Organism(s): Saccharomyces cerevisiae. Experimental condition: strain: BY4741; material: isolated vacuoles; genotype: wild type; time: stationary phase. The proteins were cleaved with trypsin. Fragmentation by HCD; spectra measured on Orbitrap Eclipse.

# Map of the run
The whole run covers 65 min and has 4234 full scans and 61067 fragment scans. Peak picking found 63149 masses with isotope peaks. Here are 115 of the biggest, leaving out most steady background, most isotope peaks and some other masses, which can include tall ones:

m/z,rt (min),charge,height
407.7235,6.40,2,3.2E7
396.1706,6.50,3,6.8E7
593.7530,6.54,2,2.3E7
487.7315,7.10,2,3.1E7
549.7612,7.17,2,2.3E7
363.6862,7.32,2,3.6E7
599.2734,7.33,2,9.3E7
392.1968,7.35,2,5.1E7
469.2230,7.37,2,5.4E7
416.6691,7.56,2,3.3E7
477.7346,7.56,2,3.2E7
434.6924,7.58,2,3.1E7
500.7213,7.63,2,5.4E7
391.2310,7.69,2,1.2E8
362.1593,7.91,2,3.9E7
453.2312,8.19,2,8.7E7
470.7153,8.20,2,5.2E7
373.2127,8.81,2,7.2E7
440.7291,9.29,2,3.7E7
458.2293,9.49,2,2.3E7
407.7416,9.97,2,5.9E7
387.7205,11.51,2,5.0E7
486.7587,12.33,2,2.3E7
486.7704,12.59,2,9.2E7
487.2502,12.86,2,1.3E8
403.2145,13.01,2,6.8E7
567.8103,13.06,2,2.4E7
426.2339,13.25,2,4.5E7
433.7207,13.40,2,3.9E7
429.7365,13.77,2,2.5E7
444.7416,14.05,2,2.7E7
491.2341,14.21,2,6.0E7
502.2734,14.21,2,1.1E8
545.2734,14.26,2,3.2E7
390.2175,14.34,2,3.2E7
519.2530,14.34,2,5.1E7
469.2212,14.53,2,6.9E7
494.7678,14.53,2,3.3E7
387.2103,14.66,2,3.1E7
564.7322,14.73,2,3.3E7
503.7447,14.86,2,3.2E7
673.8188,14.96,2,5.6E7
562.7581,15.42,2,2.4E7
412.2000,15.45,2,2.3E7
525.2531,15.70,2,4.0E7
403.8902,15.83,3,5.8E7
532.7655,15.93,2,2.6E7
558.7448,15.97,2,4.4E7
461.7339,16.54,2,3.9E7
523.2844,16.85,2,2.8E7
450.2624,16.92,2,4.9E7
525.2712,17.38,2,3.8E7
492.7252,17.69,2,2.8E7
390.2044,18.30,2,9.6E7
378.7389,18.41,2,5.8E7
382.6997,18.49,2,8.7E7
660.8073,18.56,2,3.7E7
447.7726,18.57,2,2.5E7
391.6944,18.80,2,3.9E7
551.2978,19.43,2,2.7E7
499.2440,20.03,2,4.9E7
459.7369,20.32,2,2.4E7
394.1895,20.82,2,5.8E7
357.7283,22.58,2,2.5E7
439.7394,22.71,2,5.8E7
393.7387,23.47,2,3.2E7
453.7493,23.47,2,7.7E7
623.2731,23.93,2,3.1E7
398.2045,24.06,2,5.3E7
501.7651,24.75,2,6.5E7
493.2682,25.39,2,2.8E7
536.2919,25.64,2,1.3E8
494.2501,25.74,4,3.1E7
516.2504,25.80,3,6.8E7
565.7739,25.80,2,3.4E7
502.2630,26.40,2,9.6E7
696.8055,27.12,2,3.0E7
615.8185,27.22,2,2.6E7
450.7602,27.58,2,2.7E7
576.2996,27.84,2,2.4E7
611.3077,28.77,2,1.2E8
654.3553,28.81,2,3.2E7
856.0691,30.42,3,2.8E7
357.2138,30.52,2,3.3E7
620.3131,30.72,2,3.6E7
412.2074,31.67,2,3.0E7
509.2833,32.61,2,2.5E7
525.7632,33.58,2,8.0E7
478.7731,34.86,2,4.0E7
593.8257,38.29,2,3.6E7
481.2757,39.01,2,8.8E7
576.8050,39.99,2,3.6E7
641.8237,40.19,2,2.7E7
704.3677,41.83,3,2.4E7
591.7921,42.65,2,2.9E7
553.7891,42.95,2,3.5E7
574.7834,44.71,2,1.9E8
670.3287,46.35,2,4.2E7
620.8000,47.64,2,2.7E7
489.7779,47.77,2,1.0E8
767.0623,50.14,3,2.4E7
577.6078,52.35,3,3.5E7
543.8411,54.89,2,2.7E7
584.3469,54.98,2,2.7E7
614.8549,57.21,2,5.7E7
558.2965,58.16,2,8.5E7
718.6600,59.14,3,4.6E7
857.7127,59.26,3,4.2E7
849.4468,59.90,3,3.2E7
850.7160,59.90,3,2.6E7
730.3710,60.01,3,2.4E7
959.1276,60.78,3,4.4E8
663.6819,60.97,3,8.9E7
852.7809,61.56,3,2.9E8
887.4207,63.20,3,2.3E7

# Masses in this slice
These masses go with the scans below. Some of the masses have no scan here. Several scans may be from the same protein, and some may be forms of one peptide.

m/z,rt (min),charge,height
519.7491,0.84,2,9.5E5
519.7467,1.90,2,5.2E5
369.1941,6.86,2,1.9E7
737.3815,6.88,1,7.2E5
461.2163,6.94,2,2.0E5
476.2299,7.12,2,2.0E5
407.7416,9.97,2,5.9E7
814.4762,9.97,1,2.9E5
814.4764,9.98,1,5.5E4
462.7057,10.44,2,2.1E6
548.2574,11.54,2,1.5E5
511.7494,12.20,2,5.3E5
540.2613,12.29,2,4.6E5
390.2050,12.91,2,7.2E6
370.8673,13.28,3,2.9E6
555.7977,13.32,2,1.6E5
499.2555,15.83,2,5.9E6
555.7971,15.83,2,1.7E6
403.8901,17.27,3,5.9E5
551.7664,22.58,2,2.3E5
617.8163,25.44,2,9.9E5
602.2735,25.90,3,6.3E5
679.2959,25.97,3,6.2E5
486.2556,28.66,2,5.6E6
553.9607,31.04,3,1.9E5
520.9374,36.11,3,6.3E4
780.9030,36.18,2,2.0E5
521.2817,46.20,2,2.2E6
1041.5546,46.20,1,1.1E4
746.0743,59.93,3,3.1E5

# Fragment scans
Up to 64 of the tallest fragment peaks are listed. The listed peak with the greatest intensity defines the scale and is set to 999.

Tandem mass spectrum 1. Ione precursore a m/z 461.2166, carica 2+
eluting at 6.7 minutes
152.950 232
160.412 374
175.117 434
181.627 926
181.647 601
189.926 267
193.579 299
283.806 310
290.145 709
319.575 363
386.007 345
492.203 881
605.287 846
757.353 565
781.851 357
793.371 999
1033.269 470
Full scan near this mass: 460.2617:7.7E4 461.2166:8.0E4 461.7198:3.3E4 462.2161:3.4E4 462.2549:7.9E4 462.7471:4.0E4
Ion assignments: y1 +R = 175.117 | y2 +D = 290.145 | y4 +SD = 492.203 | y5 +L = 605.287 | y7 +ST = 793.371
Peptide matches: {"GASTLSDDR": 0.99}
Protein: Cerevisin (PRB1, P09232)

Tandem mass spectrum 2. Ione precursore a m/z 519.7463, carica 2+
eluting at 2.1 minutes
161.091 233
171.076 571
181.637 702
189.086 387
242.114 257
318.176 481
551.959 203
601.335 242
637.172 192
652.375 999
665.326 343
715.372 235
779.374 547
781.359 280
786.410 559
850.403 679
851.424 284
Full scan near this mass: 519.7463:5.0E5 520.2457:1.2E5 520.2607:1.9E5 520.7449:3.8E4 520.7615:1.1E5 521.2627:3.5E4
Ion assignments: y4 = 318.176 | y7 +M[Oxidation]SL = 665.326 | y8 +N = 779.374 | y9 +A = 850.403 | b2 +ST = 189.086 | y8-CH4SO = 715.372 | y9-CH4SO = 786.410 | b2-H2O = 171.076 | b3-H2O = 242.114 | a2 = 161.091
Peptide matches: {"STANM[Oxidation]SLGGGK": 0.90}
Protein: Cerevisin (PRB1, P09232)

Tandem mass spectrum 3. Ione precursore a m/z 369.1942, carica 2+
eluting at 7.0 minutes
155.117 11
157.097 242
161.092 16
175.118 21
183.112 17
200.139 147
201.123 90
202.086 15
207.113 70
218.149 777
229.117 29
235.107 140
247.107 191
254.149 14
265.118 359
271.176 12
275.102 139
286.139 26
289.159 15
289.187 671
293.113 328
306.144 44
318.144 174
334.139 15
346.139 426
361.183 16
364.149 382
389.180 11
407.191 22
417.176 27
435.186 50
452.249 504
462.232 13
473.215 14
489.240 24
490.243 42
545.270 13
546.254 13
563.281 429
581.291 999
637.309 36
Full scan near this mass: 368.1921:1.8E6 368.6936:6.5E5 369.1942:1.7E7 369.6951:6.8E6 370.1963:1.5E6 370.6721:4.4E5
Ion assignments: y2 +AK = 218.149 | y3 +A = 289.187 | y4 +Y = 452.249 | y5 +E = 581.291 | b2 +GV = 157.097 | b3 +E = 286.139 | y2-H2O = 200.139 | y2-NH3 = 201.123 | y3-H2O = 271.176 | y5-H2O = 563.281 | internal YA-CO = 207.113 | internal VE = 229.117 | internal YA = 235.107 | internal EY-CO = 265.118 | internal EY-H2O = 275.102 | internal EY = 293.113 | internal YAA = 306.144 | internal EYA-H2O = 346.139 | internal EYA = 364.149 | internal EYAA = 435.186
Peptide matches: {"GVEYAAK": 0.95}
Protein: Cerevisin (PRB1, P09232)

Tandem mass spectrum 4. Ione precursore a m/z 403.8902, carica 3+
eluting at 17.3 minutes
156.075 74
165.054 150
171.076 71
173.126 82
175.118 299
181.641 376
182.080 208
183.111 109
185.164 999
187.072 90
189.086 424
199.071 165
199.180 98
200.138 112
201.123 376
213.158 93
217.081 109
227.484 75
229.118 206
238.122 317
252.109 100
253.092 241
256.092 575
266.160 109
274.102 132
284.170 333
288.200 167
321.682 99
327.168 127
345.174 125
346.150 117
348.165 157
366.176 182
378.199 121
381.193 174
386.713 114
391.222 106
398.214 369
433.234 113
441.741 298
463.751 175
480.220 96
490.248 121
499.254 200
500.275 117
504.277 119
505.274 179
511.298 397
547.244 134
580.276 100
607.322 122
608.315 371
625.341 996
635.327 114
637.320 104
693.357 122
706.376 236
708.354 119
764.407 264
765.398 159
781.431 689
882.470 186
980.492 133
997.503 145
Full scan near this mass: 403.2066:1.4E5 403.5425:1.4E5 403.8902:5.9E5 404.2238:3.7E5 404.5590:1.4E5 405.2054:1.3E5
Ion assignments: y2 +HK = 284.170 | y3 +N = 398.214 | y4 +I = 511.298 | y5 +N = 625.341 | y7 +GV = 781.431 | y7²⁺ = 391.222 | y8 +T = 882.470 | y8²⁺ = 441.741 | y9 +D = 997.503 | y9²⁺ = 499.254 | b2 +VI = 213.158 | y2-H2O = 266.160 | y3-NH3 = 381.193 | y5-NH3 = 608.315 | y7-NH3 = 764.407 | y8-NH3²⁺ = 433.234 | y9-H2O²⁺ = 490.248 | a2 = 185.164 | internal DT-CO = 189.086 | internal DT-H2O = 199.071 | internal ID-CO = 201.123 | internal DT = 217.081 | internal ID = 229.118 | internal NH = 252.109 | internal DTG-H2O = 256.092 | internal DTG = 274.102
Peptide matches: {"VIDTGVNINHK": 0.99}
Protein: Cerevisin (PRB1, P09232)

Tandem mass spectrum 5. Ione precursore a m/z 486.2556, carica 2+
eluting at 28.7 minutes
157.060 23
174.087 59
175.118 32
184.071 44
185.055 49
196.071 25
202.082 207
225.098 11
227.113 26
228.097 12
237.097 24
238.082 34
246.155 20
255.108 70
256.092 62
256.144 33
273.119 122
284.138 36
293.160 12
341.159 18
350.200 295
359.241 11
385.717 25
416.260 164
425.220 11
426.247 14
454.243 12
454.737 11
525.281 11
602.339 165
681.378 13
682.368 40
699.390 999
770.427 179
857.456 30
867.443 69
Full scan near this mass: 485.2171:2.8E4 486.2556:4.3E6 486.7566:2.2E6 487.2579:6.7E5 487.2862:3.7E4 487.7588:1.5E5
Ion assignments: y1 +R = 175.118 | y2 +A = 246.155 | y3 +L = 359.241 | y4 +G = 416.260 | y5 +W = 602.339 | y6 +P = 699.390 | y6²⁺ = 350.200 | y7 +A = 770.427 | y7²⁺ = 385.717 | y8 +S = 857.456 | b2 +NS = 202.082 | b3 +A = 273.119 | y5-NH3²⁺ = 293.160 | y6-NH3 = 682.368 | b2-H2O = 184.071 | b2-NH3 = 185.055 | b3-H2O = 255.108 | b3-NH3 = 256.092 | a2 = 174.087 | internal PW-CO = 256.144 | internal PW = 284.138 | internal PWG = 341.159 | internal PWGL = 454.243 | internal PWGLA = 525.281
Peptide matches: {"NSAPWGLAR": 0.99}
Protein: Cerevisin (PRB1, P09232)

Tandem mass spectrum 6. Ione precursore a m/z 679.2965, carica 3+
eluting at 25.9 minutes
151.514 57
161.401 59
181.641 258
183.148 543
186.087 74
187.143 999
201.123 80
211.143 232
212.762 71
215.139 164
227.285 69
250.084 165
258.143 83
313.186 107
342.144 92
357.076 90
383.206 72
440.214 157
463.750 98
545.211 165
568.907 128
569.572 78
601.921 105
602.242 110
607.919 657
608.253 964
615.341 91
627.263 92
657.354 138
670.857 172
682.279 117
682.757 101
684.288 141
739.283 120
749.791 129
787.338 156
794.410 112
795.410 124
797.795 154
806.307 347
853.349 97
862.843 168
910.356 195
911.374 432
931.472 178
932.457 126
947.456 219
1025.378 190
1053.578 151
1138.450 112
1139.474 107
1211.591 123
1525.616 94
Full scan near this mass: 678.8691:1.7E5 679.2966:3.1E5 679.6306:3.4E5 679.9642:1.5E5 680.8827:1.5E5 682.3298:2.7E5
Ion assignments: y2 +C[Carbamidomethyl]A = 250.084 | y5 +GTH = 545.211 | y6 +H = 682.279 | y7 +G = 739.283 | y8 +N = 853.349 | y9 +G = 910.356 | y10 +D = 1025.378 | y11 +L = 1138.450 | y12²⁺ +D = 627.263 | y15²⁺ +NDE = 806.307 | y16²⁺ +L = 862.843 | y17²⁺ +P = 911.374 | y17³⁺ = 607.919 | b2 +TI = 215.139 | y13-H2O²⁺ = 682.757 | y15-NH3²⁺ = 797.795 | a2 = 187.143 | internal PLND = 440.214 | y17³⁺ isotope = 608.253
Peptide matches: {"TIPLNDEDLDGNGHGTHC[Carbamidomethyl]A": 0.99}
Protein: Cerevisin (PRB1, P09232)

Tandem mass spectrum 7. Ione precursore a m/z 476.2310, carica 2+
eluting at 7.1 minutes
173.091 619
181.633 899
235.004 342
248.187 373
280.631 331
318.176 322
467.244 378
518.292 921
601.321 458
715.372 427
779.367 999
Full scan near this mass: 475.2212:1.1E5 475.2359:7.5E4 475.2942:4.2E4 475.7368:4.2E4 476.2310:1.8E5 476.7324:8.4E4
Ion assignments: y4 = 318.176 | y6 +SL = 518.292 | y8 +NM[Oxidation] = 779.367 | b2 +TA = 173.091 | y8-CH4SO = 715.372
Peptide matches: {"TANM[Oxidation]SLGGGK": 0.80}
Protein: Cerevisin (PRB1, P09232), if the peptide is right

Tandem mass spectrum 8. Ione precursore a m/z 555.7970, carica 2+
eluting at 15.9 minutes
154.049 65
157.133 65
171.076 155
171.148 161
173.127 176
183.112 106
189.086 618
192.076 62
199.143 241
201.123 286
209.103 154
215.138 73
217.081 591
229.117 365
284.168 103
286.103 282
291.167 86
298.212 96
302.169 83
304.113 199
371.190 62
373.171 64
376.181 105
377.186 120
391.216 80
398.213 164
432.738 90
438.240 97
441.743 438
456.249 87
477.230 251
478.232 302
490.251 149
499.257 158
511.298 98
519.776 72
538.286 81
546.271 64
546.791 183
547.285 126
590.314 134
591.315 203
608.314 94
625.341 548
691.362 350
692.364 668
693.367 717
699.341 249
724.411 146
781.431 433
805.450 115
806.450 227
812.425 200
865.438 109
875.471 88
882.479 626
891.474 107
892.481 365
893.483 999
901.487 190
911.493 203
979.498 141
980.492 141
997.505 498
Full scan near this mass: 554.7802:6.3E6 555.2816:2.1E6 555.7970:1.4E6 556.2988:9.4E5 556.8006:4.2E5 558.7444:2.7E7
Compared with scan 4, the neutral mass is about 99.07 Da lighter. Shared peaks include scan 4's y4, y5, y7, y7²⁺, y8, y8²⁺, y9 and y9²⁺.
Ion assignments: y2 +HK = 284.168 | y3 +N = 398.213 | y4 +I = 511.298 | y5 +N = 625.341 | y6 +V = 724.411 | y7 +G = 781.431 | y7²⁺ = 391.216 | y8 +T = 882.479 | y8²⁺ = 441.743 | y9 +D = 997.505 | y9²⁺ = 499.257 | b2 +ID = 229.117 | y5-NH3 = 608.314 | y8-H2O²⁺ = 432.738 | y9-H2O = 979.498 | y9-H2O²⁺ = 490.251 | a2 = 201.123 | a3 = 302.169 | precursor-H2O²⁺ = 546.791 | precursor-NH3²⁺ = 547.285 | internal DTGV = 373.171
Peptide matches: {"IDTGVNINHK": 0.99}
Protein: Cerevisin (PRB1, P09232)

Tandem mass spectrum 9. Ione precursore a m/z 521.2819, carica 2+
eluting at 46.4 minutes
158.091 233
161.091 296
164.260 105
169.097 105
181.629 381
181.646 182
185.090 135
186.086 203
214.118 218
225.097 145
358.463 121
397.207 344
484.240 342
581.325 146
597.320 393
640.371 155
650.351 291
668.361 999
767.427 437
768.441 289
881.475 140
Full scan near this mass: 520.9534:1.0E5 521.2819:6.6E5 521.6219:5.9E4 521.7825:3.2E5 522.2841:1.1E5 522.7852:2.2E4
Ion assignments: y2 +AA = 161.091 | b2 +SP = 185.090 | b5 +ALD = 484.240 | b6 +L = 597.320 | b7 +A = 668.361 | b8 +V = 767.427 | b9 +N = 881.475 | b7-H2O = 650.351 | internal NA-CO = 158.091 | internal PA = 169.097 | internal NA = 186.086 | internal VN = 214.118 | internal PALD = 397.207 | internal PALDLA = 581.325
Peptide matches: {"SPALDLAVNAA": 0.99}
Protein: Cerevisin (PRB1, P09232)

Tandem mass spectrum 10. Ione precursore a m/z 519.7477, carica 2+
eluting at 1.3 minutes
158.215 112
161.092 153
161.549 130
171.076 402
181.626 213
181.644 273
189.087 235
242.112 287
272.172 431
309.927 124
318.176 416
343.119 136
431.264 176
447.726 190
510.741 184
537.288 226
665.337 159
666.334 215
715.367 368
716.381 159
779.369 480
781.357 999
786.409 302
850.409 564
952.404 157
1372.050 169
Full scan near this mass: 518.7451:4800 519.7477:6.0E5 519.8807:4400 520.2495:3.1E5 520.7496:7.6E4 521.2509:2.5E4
Same precursor as scan 2. The peaks in common include scan 2's b2, y4, y7, y8 and y9.
Ion assignments: y4 = 318.176 | y5 +L = 431.264 | y7 +M[Oxidation]S = 665.337 | y8 +N = 779.369 | y9 +A = 850.409 | b2 +ST = 189.087 | y9-CH4SO = 786.409 | b2-H2O = 171.076 | b3-H2O = 242.112 | a2 = 161.092 | precursor-H2O²⁺ = 510.741
Peptide matches: {"STANM[Oxidation]SLGGGK": 0.99}
Protein: Cerevisin (PRB1, P09232)

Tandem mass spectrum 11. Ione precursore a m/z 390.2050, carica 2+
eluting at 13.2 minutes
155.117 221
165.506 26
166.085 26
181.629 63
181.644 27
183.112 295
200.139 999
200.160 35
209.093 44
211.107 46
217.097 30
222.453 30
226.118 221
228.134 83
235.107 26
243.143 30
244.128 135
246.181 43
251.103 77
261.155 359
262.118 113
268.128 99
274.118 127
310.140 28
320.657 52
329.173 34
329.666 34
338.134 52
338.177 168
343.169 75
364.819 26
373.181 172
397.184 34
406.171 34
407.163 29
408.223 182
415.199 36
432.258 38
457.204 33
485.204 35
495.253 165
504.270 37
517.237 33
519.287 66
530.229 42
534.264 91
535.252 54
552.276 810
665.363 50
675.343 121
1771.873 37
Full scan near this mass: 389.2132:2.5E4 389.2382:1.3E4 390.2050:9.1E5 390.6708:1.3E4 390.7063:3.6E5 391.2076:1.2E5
Ion assignments: y2 +NK = 261.155 | y3 +F = 408.223 | y4 +S = 495.253 | y5 +G = 552.276 | y6 +L = 665.363 | b2 +NL = 228.134 | y2-H2O = 243.143 | y2-NH3 = 244.128 | y5-H2O = 534.264 | y5-NH3 = 535.252 | b2-NH3 = 211.107 | b3-NH3 = 268.128 | a2 = 200.139 | internal SF-H2O = 217.097 | internal SF = 235.107 | internal FN = 262.118 | internal GSFN = 406.171
Peptide matches: {"NLGSFNK": 0.99}
Protein: Cerevisin (PRB1, P09232) (or a close relative)

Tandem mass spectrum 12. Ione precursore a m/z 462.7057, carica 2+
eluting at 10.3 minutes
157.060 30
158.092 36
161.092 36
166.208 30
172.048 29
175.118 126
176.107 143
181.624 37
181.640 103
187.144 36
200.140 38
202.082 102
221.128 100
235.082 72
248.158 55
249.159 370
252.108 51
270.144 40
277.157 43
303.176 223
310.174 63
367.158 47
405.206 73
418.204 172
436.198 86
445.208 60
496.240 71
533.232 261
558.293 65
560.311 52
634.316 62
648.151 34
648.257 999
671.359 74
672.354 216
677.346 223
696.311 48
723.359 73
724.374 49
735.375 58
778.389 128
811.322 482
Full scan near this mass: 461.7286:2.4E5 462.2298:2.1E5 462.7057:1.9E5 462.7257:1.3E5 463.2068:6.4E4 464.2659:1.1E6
Ion assignments: y1 +R = 175.118 | y3 +AG = 303.176 | y4 +D = 418.204 | y5 +D = 533.232 | y6 +D = 648.257 | y7 +Y = 811.322 | b2 +LY = 277.157 | y1-NH3 = 158.092 | a2 = 249.159
Peptide matches: {"LYDDDAGR": 0.99}
Protein: Cerevisin (PRB1, P09232)

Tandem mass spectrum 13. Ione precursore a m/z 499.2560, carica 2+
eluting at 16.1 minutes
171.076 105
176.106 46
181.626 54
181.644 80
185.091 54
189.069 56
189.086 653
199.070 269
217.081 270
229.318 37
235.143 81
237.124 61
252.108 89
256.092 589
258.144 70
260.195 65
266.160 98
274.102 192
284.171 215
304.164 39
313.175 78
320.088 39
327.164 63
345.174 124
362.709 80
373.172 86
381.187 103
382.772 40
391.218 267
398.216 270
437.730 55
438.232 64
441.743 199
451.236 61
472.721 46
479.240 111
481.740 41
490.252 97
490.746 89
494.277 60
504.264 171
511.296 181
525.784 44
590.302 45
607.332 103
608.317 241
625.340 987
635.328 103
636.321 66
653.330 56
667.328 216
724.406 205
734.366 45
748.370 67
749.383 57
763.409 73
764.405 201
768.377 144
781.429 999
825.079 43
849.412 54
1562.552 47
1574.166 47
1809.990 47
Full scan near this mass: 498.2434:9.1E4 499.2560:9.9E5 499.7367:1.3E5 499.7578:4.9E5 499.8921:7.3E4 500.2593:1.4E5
Against scan 8, the neutral mass is about 113.08 Da lighter. The two peak together, so the shorter may have broken off the longer in the ion source. Recurring here: scan 8's y2, y3, y4, y5, y6, y7, y7²⁺ and y8²⁺.
Ion assignments: y2 +HK = 284.171 | y3 +N = 398.216 | y4 +I = 511.296 | y5 +N = 625.340 | y5²⁺ = 313.175 | y6 +V = 724.406 | y6²⁺ = 362.709 | y7 +G = 781.429 | y7²⁺ = 391.218 | y8²⁺ +T = 441.743 | b2 +DT = 217.081 | b3 +G = 274.102 | b4 +V = 373.172 | y2-H2O = 266.160 | y3-NH3 = 381.187 | y5-NH3 = 608.317 | y7-NH3 = 764.405 | b2-H2O = 199.070 | b3-H2O = 256.092 | a2 = 189.086 | a4 = 345.174 | precursor-H2O²⁺ = 490.252 | precursor-NH3²⁺ = 490.746 | internal NH = 252.108 | internal TGV = 258.144
Peptide matches: {"DTGVNINHK": 0.99}
Protein: Cerevisin (PRB1, P09232)

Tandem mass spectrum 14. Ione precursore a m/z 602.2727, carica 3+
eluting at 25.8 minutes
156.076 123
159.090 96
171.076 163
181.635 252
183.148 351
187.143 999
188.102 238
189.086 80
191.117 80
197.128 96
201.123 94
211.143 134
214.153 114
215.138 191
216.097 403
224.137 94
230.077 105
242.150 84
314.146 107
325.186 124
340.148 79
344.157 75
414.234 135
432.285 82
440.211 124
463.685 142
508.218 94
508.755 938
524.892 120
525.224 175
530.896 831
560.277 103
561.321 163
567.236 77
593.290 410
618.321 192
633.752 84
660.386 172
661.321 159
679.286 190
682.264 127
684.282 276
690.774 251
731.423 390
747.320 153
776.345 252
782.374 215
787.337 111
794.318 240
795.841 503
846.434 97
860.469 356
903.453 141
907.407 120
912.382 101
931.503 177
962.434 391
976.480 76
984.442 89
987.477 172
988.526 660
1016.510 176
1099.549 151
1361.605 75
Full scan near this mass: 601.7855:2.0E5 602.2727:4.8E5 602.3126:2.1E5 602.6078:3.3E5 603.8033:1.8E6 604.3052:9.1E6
Against scan 6, this peptide measures about 231.07 Da lighter. The peaks in common include that scan's b2. Shifted by that mass, divided by the ion's charge: scan 6's y5 to 314.146 (y3 here), y7 to 508.218 (y5 here), y9 to 679.286 (y7 here), y10 to 794.318 (y8 here), y15²⁺ to 690.774 (y13²⁺ here).
Ion assignments: y1 +H = 156.076 | y3 +GT = 314.146 | y5 +GH = 508.218 | y7 +GN = 679.286 | y7²⁺ = 340.148 | y8 +D = 794.318 | y9 +L = 907.407 | y12²⁺ +DED = 633.752 | y13²⁺ +N = 690.774 | y14²⁺ +L = 747.320 | y15²⁺ +P = 795.841 | y15³⁺ = 530.896 | b2 +TI = 215.138 | y11-H2O²⁺ = 567.236 | y13-NH3²⁺ = 682.264 | y15-NH3²⁺ = 787.337 | b2-H2O = 197.128 | a2 = 187.143 | internal PLN = 325.186 | internal PLND = 440.211 | internal PLNDED = 684.282
Peptide matches: {"TIPLNDEDLDGNGHGTH": 0.99}
Protein: Cerevisin (PRB1, P09232)

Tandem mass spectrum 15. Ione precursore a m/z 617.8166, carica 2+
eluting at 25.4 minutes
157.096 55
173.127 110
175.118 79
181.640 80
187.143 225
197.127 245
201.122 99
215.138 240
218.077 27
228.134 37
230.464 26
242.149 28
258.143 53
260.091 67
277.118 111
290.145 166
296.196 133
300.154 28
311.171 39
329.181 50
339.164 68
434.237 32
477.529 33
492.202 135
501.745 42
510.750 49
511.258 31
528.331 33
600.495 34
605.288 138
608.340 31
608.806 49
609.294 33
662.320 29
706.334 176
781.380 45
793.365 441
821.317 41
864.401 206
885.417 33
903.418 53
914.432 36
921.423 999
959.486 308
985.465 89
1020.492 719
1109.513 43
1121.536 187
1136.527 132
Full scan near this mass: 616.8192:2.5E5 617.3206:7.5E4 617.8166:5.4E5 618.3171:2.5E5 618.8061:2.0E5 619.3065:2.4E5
Against scan 1, this peptide measures about 313.20 Da heavier. The peaks in common include that scan's y1, y2, y4, y5 and y7.
Ion assignments: y1 +R = 175.118 | y2 +D = 290.145 | y4 +SD = 492.202 | y5 +L = 605.288 | y6 +T = 706.334 | y7 +S = 793.365 | y8 +A = 864.401 | y9 +G = 921.423 | y10 +V = 1020.492 | y10²⁺ = 510.750 | y11 +T = 1121.536 | b2 +IT = 215.138 | y9-H2O = 903.418 | y10-H2O²⁺ = 501.745 | b2-H2O = 197.127 | b3-H2O = 296.196 | a2 = 187.143 | precursor-H2O²⁺ = 608.806 | internal VG = 157.096 | internal TV-CO = 173.127 | internal TV = 201.122 | internal VGA = 228.134 | internal TVG = 258.143 | internal TVGA = 329.181
Peptide matches: {"ITVGASTLSDDR": 0.99}
Protein: Cerevisin (PRB1, P09232)

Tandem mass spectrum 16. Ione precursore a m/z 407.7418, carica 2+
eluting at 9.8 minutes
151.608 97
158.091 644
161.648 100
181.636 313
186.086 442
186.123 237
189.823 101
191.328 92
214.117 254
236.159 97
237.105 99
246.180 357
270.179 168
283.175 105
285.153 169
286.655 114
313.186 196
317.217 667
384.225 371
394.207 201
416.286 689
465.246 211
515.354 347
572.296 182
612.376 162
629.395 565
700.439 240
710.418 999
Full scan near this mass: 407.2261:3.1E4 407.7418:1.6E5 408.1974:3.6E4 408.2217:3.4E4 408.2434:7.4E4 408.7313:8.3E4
Ion assignments: y2 +VK = 246.180 | y3 +A = 317.217 | y4 +V = 416.286 | y5 +V = 515.354 | y6 +N = 629.395 | y7 +A = 700.439 | b2 +NA = 186.086 | y6-NH3 = 612.376 | a2 = 158.091 | internal NV-CO = 186.123 | internal NV = 214.117 | internal VVA = 270.179 | internal ANV = 285.153 | internal NVV = 313.186 | internal ANVV = 384.225
Peptide matches: {"NANVVAVK": 0.99}
Protein: Cerevisin (PRB1, P09232)

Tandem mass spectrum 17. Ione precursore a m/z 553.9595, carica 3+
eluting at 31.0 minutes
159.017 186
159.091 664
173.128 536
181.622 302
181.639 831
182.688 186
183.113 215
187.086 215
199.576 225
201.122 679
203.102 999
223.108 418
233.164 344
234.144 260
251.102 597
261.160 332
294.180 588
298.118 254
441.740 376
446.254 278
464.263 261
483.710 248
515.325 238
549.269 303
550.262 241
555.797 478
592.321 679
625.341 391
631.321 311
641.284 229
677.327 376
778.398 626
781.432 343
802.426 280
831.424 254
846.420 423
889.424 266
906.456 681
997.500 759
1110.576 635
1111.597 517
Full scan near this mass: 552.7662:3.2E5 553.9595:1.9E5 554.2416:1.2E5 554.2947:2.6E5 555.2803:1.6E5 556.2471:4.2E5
Relative to scan 4, the neutral mass is about 450.21 Da heavier. Recurring here: scan 4's y5, y7, y8²⁺ and y9.
Ion assignments: y5 = 625.341 | y7 +GV = 781.432 | y8²⁺ +T = 441.740 | y9 +D = 997.500 | y10 +I = 1110.576 | y10²⁺ = 555.797 | b2 +VT = 201.122 | b7 = 778.398 | b2-H2O = 183.113 | a2 = 173.128
Peptide matches: {"VTSYVIDTGVNINHK": 0.90}
Protein: Cerevisin (PRB1, P09232)

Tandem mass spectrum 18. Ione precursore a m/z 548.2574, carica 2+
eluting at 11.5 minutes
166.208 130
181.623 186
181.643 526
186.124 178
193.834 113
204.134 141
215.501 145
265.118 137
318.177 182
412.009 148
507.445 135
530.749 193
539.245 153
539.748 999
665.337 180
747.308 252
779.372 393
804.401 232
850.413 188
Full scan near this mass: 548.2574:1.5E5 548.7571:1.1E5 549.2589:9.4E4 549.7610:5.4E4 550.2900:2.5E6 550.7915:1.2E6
Compared with scan 10, this peptide measures about 57.02 Da heavier. Shared peaks include scan 10's y4, y7, y8 and y9.
Ion assignments: y2 +GK = 204.134 | y4 +GG = 318.177 | y7 +M[Oxidation]SL = 665.337 | y8 +N = 779.372 | y9 +A = 850.413 | y2-H2O = 186.124 | precursor-H2O²⁺ = 539.245 | precursor-NH3²⁺ = 539.748
Peptide matches: {"GSTANM[Oxidation]SLGGGK": 0.90}
Protein: Cerevisin (PRB1, P09232)

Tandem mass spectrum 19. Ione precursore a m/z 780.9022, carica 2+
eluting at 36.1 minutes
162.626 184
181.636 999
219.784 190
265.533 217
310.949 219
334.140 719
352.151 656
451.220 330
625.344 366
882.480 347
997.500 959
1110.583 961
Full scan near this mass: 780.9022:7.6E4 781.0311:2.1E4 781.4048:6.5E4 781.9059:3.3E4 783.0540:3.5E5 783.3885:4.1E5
Compared with scan 17, the neutral mass is about 99.07 Da lighter. Shared peaks include that scan's y5, y9 and y10.
Ion assignments: y5 = 625.344 | y8 +TGV = 882.480 | y9 +D = 997.500 | y10 +I = 1110.583 | b3 +TSY = 352.151 | b4 +V = 451.220 | b3-H2O = 334.140
Peptide matches: {"TSYVIDTGVNINHK": 0.90}
Protein: Cerevisin (PRB1, P09232)

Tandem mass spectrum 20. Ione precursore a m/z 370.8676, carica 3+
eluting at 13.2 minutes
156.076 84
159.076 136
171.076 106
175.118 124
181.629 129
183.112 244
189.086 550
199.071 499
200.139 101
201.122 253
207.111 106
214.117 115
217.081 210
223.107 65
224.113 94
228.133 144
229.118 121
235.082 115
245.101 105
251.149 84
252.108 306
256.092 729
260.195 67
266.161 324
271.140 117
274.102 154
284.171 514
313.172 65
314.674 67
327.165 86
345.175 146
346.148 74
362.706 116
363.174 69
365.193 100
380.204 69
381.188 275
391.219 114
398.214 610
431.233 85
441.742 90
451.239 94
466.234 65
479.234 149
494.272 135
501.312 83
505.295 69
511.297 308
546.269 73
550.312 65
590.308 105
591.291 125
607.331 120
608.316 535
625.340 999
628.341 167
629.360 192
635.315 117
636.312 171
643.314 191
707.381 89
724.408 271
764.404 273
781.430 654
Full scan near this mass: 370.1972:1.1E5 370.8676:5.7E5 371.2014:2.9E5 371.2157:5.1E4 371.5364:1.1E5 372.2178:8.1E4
The same neutral mass as scan 8, in a different charge state, but 3 min earlier. Recurring here: scan 8's y2, y3, y4, y5, y6, y7, y7²⁺ and y8²⁺.
Ion assignments: y2 +HK = 284.171 | y3 +N = 398.214 | y4 +I = 511.297 | y5 +N = 625.340 | y5²⁺ = 313.172 | y6 +V = 724.408 | y6²⁺ = 362.706 | y7 +G = 781.430 | y7²⁺ = 391.219 | y8²⁺ +T = 441.742 | b2 +ID = 229.118 | y2-H2O = 266.161 | y3-H2O = 380.204 | y3-NH3 = 381.188 | y4-NH3 = 494.272 | y5-NH3 = 608.316 | y6-NH3 = 707.381 | y7-NH3 = 764.404 | a2 = 201.122 | precursor-NH3³⁺ = 365.193 | internal TG = 159.076 | internal DT-CO = 189.086 | internal DT-H2O = 199.071 | internal NI-CO = 200.139 | internal VN = 214.117 | internal DT = 217.081 | internal NH-CO = 224.113 | internal NI = 228.133 | internal NH = 252.108 | internal DTG-H2O = 256.092 | internal GVN = 271.140 | internal DTG = 274.102 | internal NINH = 479.234
Peptide matches: {"IDTGVNINHK": 0.99}
Protein: Cerevisin (PRB1, P09232)

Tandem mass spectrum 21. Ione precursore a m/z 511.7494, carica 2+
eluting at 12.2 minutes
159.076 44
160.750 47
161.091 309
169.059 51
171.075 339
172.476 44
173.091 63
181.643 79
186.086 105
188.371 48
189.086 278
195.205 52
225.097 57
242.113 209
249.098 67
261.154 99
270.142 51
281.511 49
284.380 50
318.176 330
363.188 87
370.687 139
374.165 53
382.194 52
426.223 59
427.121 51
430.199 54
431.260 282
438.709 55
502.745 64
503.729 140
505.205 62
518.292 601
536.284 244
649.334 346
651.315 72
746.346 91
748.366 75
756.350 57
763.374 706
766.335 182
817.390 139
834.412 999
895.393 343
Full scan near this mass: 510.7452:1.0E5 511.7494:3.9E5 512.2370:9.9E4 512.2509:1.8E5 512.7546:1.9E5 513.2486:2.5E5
Relative to scan 2, this peptide measures about 15.99 Da lighter. Recurring here: scan 2's b2 and y4. Moved by the same mass: that scan's y7 to 649.334, y8 to 763.374, y9 to 834.412.
Ion assignments: y3 +GGK = 261.154 | y4 +G = 318.176 | y5 +L = 431.260 | y6 +S = 518.292 | y7 +M = 649.334 | y8 +N = 763.374 | y8²⁺ = 382.194 | y9 +A = 834.412 | b2 +ST = 189.086 | b4 +AN = 374.165 | b5 +M = 505.205 | y8-NH3 = 746.346 | y9-NH3 = 817.390 | b2-H2O = 171.075 | b3-H2O = 242.113 | a2 = 161.091 | precursor-H2O²⁺ = 502.745 | internal TA = 173.091 | internal AN = 186.086
Peptide matches: {"STANMSLGGGK": 0.99}
Protein: Cerevisin (PRB1, P09232)

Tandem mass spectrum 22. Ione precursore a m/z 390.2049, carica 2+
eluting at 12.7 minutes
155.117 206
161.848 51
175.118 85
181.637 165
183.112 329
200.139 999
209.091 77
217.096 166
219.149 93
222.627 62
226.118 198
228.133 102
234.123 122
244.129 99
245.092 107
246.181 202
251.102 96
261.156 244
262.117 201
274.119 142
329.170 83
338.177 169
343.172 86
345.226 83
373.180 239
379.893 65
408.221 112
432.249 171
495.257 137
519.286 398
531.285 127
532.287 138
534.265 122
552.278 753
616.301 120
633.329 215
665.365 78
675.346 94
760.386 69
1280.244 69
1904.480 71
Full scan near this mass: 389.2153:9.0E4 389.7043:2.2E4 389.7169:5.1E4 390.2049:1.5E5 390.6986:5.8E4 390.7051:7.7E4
Same precursor as scan 11 and at about the same time. Shared peaks include scan 11's b2, y2, y3, y4, y5 and y6.
Ion assignments: y2 +NK = 261.156 | y3 +F = 408.221 | y4 +S = 495.257 | y5 +G = 552.278 | y6 +L = 665.365 | b2 +NL = 228.133 | y2-NH3 = 244.129 | y5-H2O = 534.265 | a2 = 200.139
Peptide matches: {"NLGSFNK": 0.99}
Protein: Cerevisin (PRB1, P09232) (or a close relative)

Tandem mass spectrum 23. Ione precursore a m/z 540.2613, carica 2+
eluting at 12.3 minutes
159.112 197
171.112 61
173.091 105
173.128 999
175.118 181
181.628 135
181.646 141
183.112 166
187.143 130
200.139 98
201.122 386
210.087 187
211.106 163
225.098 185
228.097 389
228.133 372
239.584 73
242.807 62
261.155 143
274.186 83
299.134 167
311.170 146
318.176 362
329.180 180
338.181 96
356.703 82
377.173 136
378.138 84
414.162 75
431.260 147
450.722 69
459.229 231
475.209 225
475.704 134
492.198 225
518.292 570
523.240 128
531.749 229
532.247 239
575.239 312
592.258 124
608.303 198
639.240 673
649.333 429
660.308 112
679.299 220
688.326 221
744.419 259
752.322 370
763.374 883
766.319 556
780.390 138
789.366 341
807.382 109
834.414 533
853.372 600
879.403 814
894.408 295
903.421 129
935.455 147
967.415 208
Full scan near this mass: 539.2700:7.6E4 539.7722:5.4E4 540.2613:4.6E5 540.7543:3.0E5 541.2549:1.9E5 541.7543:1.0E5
Relative to scan 18, the neutral mass is about 15.99 Da lighter. The peaks in common include that scan's y4. Moved by the same mass: scan 18's y7 to 649.333, y8 to 763.374, y9 to 834.414.
Ion assignments: y3 +GGK = 261.155 | y4 +G = 318.176 | y5 +L = 431.260 | y6 +S = 518.292 | y7 +M = 649.333 | y8 +N = 763.374 | y9 +A = 834.414 | y10 +T = 935.455 | y10-H2O²⁺ = 459.229 | b3-H2O = 228.097 | b4-H2O = 299.134 | b5-NH3 = 414.162 | precursor-NH3²⁺ = 531.749 | precursor-NH3²⁺ isotope = 532.247
Peptide matches: {"GSTANMSLGGGK": 0.99}
Protein: Cerevisin (PRB1, P09232)
Probably mixed in: LNTIM[Oxidation]DSDR, charge 2, m/z 540.75; its peaks: y1 = 175.118 | b2 = 228.133 | b3 = 329.180 | y5 = 639.240 | y6 = 752.322 | y7 = 853.372 | y8 = 967.415

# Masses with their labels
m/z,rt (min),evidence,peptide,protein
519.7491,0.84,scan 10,STANM[Oxidation]SLGGGK,PRB1
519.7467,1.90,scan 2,STANM[Oxidation]SLGGGK,PRB1
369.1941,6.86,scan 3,GVEYAAK,PRB1
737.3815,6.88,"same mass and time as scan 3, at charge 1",GVEYAAK,PRB1
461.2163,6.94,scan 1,GASTLSDDR,PRB1
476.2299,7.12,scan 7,TANM[Oxidation]SLGGGK (uncertain),"PRB1, if the peptide is right"
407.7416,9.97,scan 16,NANVVAVK,PRB1
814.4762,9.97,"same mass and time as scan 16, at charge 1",NANVVAVK,PRB1
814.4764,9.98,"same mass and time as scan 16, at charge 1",NANVVAVK,PRB1
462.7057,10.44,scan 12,LYDDDAGR,PRB1
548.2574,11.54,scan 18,GSTANM[Oxidation]SLGGGK,PRB1
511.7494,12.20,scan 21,STANMSLGGGK,PRB1
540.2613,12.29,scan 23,GSTANMSLGGGK,PRB1
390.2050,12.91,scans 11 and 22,NLGSFNK,PRB1 (or a close relative)
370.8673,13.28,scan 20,IDTGVNINHK,PRB1
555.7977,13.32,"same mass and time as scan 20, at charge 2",IDTGVNINHK,PRB1
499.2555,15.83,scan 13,DTGVNINHK,PRB1
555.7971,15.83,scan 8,IDTGVNINHK,PRB1
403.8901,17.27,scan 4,VIDTGVNINHK,PRB1
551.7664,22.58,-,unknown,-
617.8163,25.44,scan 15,ITVGASTLSDDR,PRB1
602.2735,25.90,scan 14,TIPLNDEDLDGNGHGTH,PRB1
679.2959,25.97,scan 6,TIPLNDEDLDGNGHGTHC[Carbamidomethyl]A,PRB1
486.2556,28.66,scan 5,NSAPWGLAR,PRB1
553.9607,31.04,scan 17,VTSYVIDTGVNINHK,PRB1
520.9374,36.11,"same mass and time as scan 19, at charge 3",TSYVIDTGVNINHK,PRB1
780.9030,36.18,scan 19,TSYVIDTGVNINHK,PRB1
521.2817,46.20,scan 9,SPALDLAVNAA,PRB1
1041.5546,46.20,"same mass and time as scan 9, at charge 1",SPALDLAVNAA,PRB1
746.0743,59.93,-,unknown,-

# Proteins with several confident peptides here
- Scans 1, 2, 3, 4, 5, 6, 8, 9, 10, 11, 12, 13, 14, 15, 16, 17, 18, 19, 20, 21, 22 and 23: 17 peptides of Cerevisin (PRB1, P09232). These scans cover residues 286-294, 302-308, 310-317, 319-333, 344-362, 375-382, 398-404, 419-441 and 471-482 of its 635 residues. 1 of the peptides could also come from a close relative. Scan 7 may belong here too.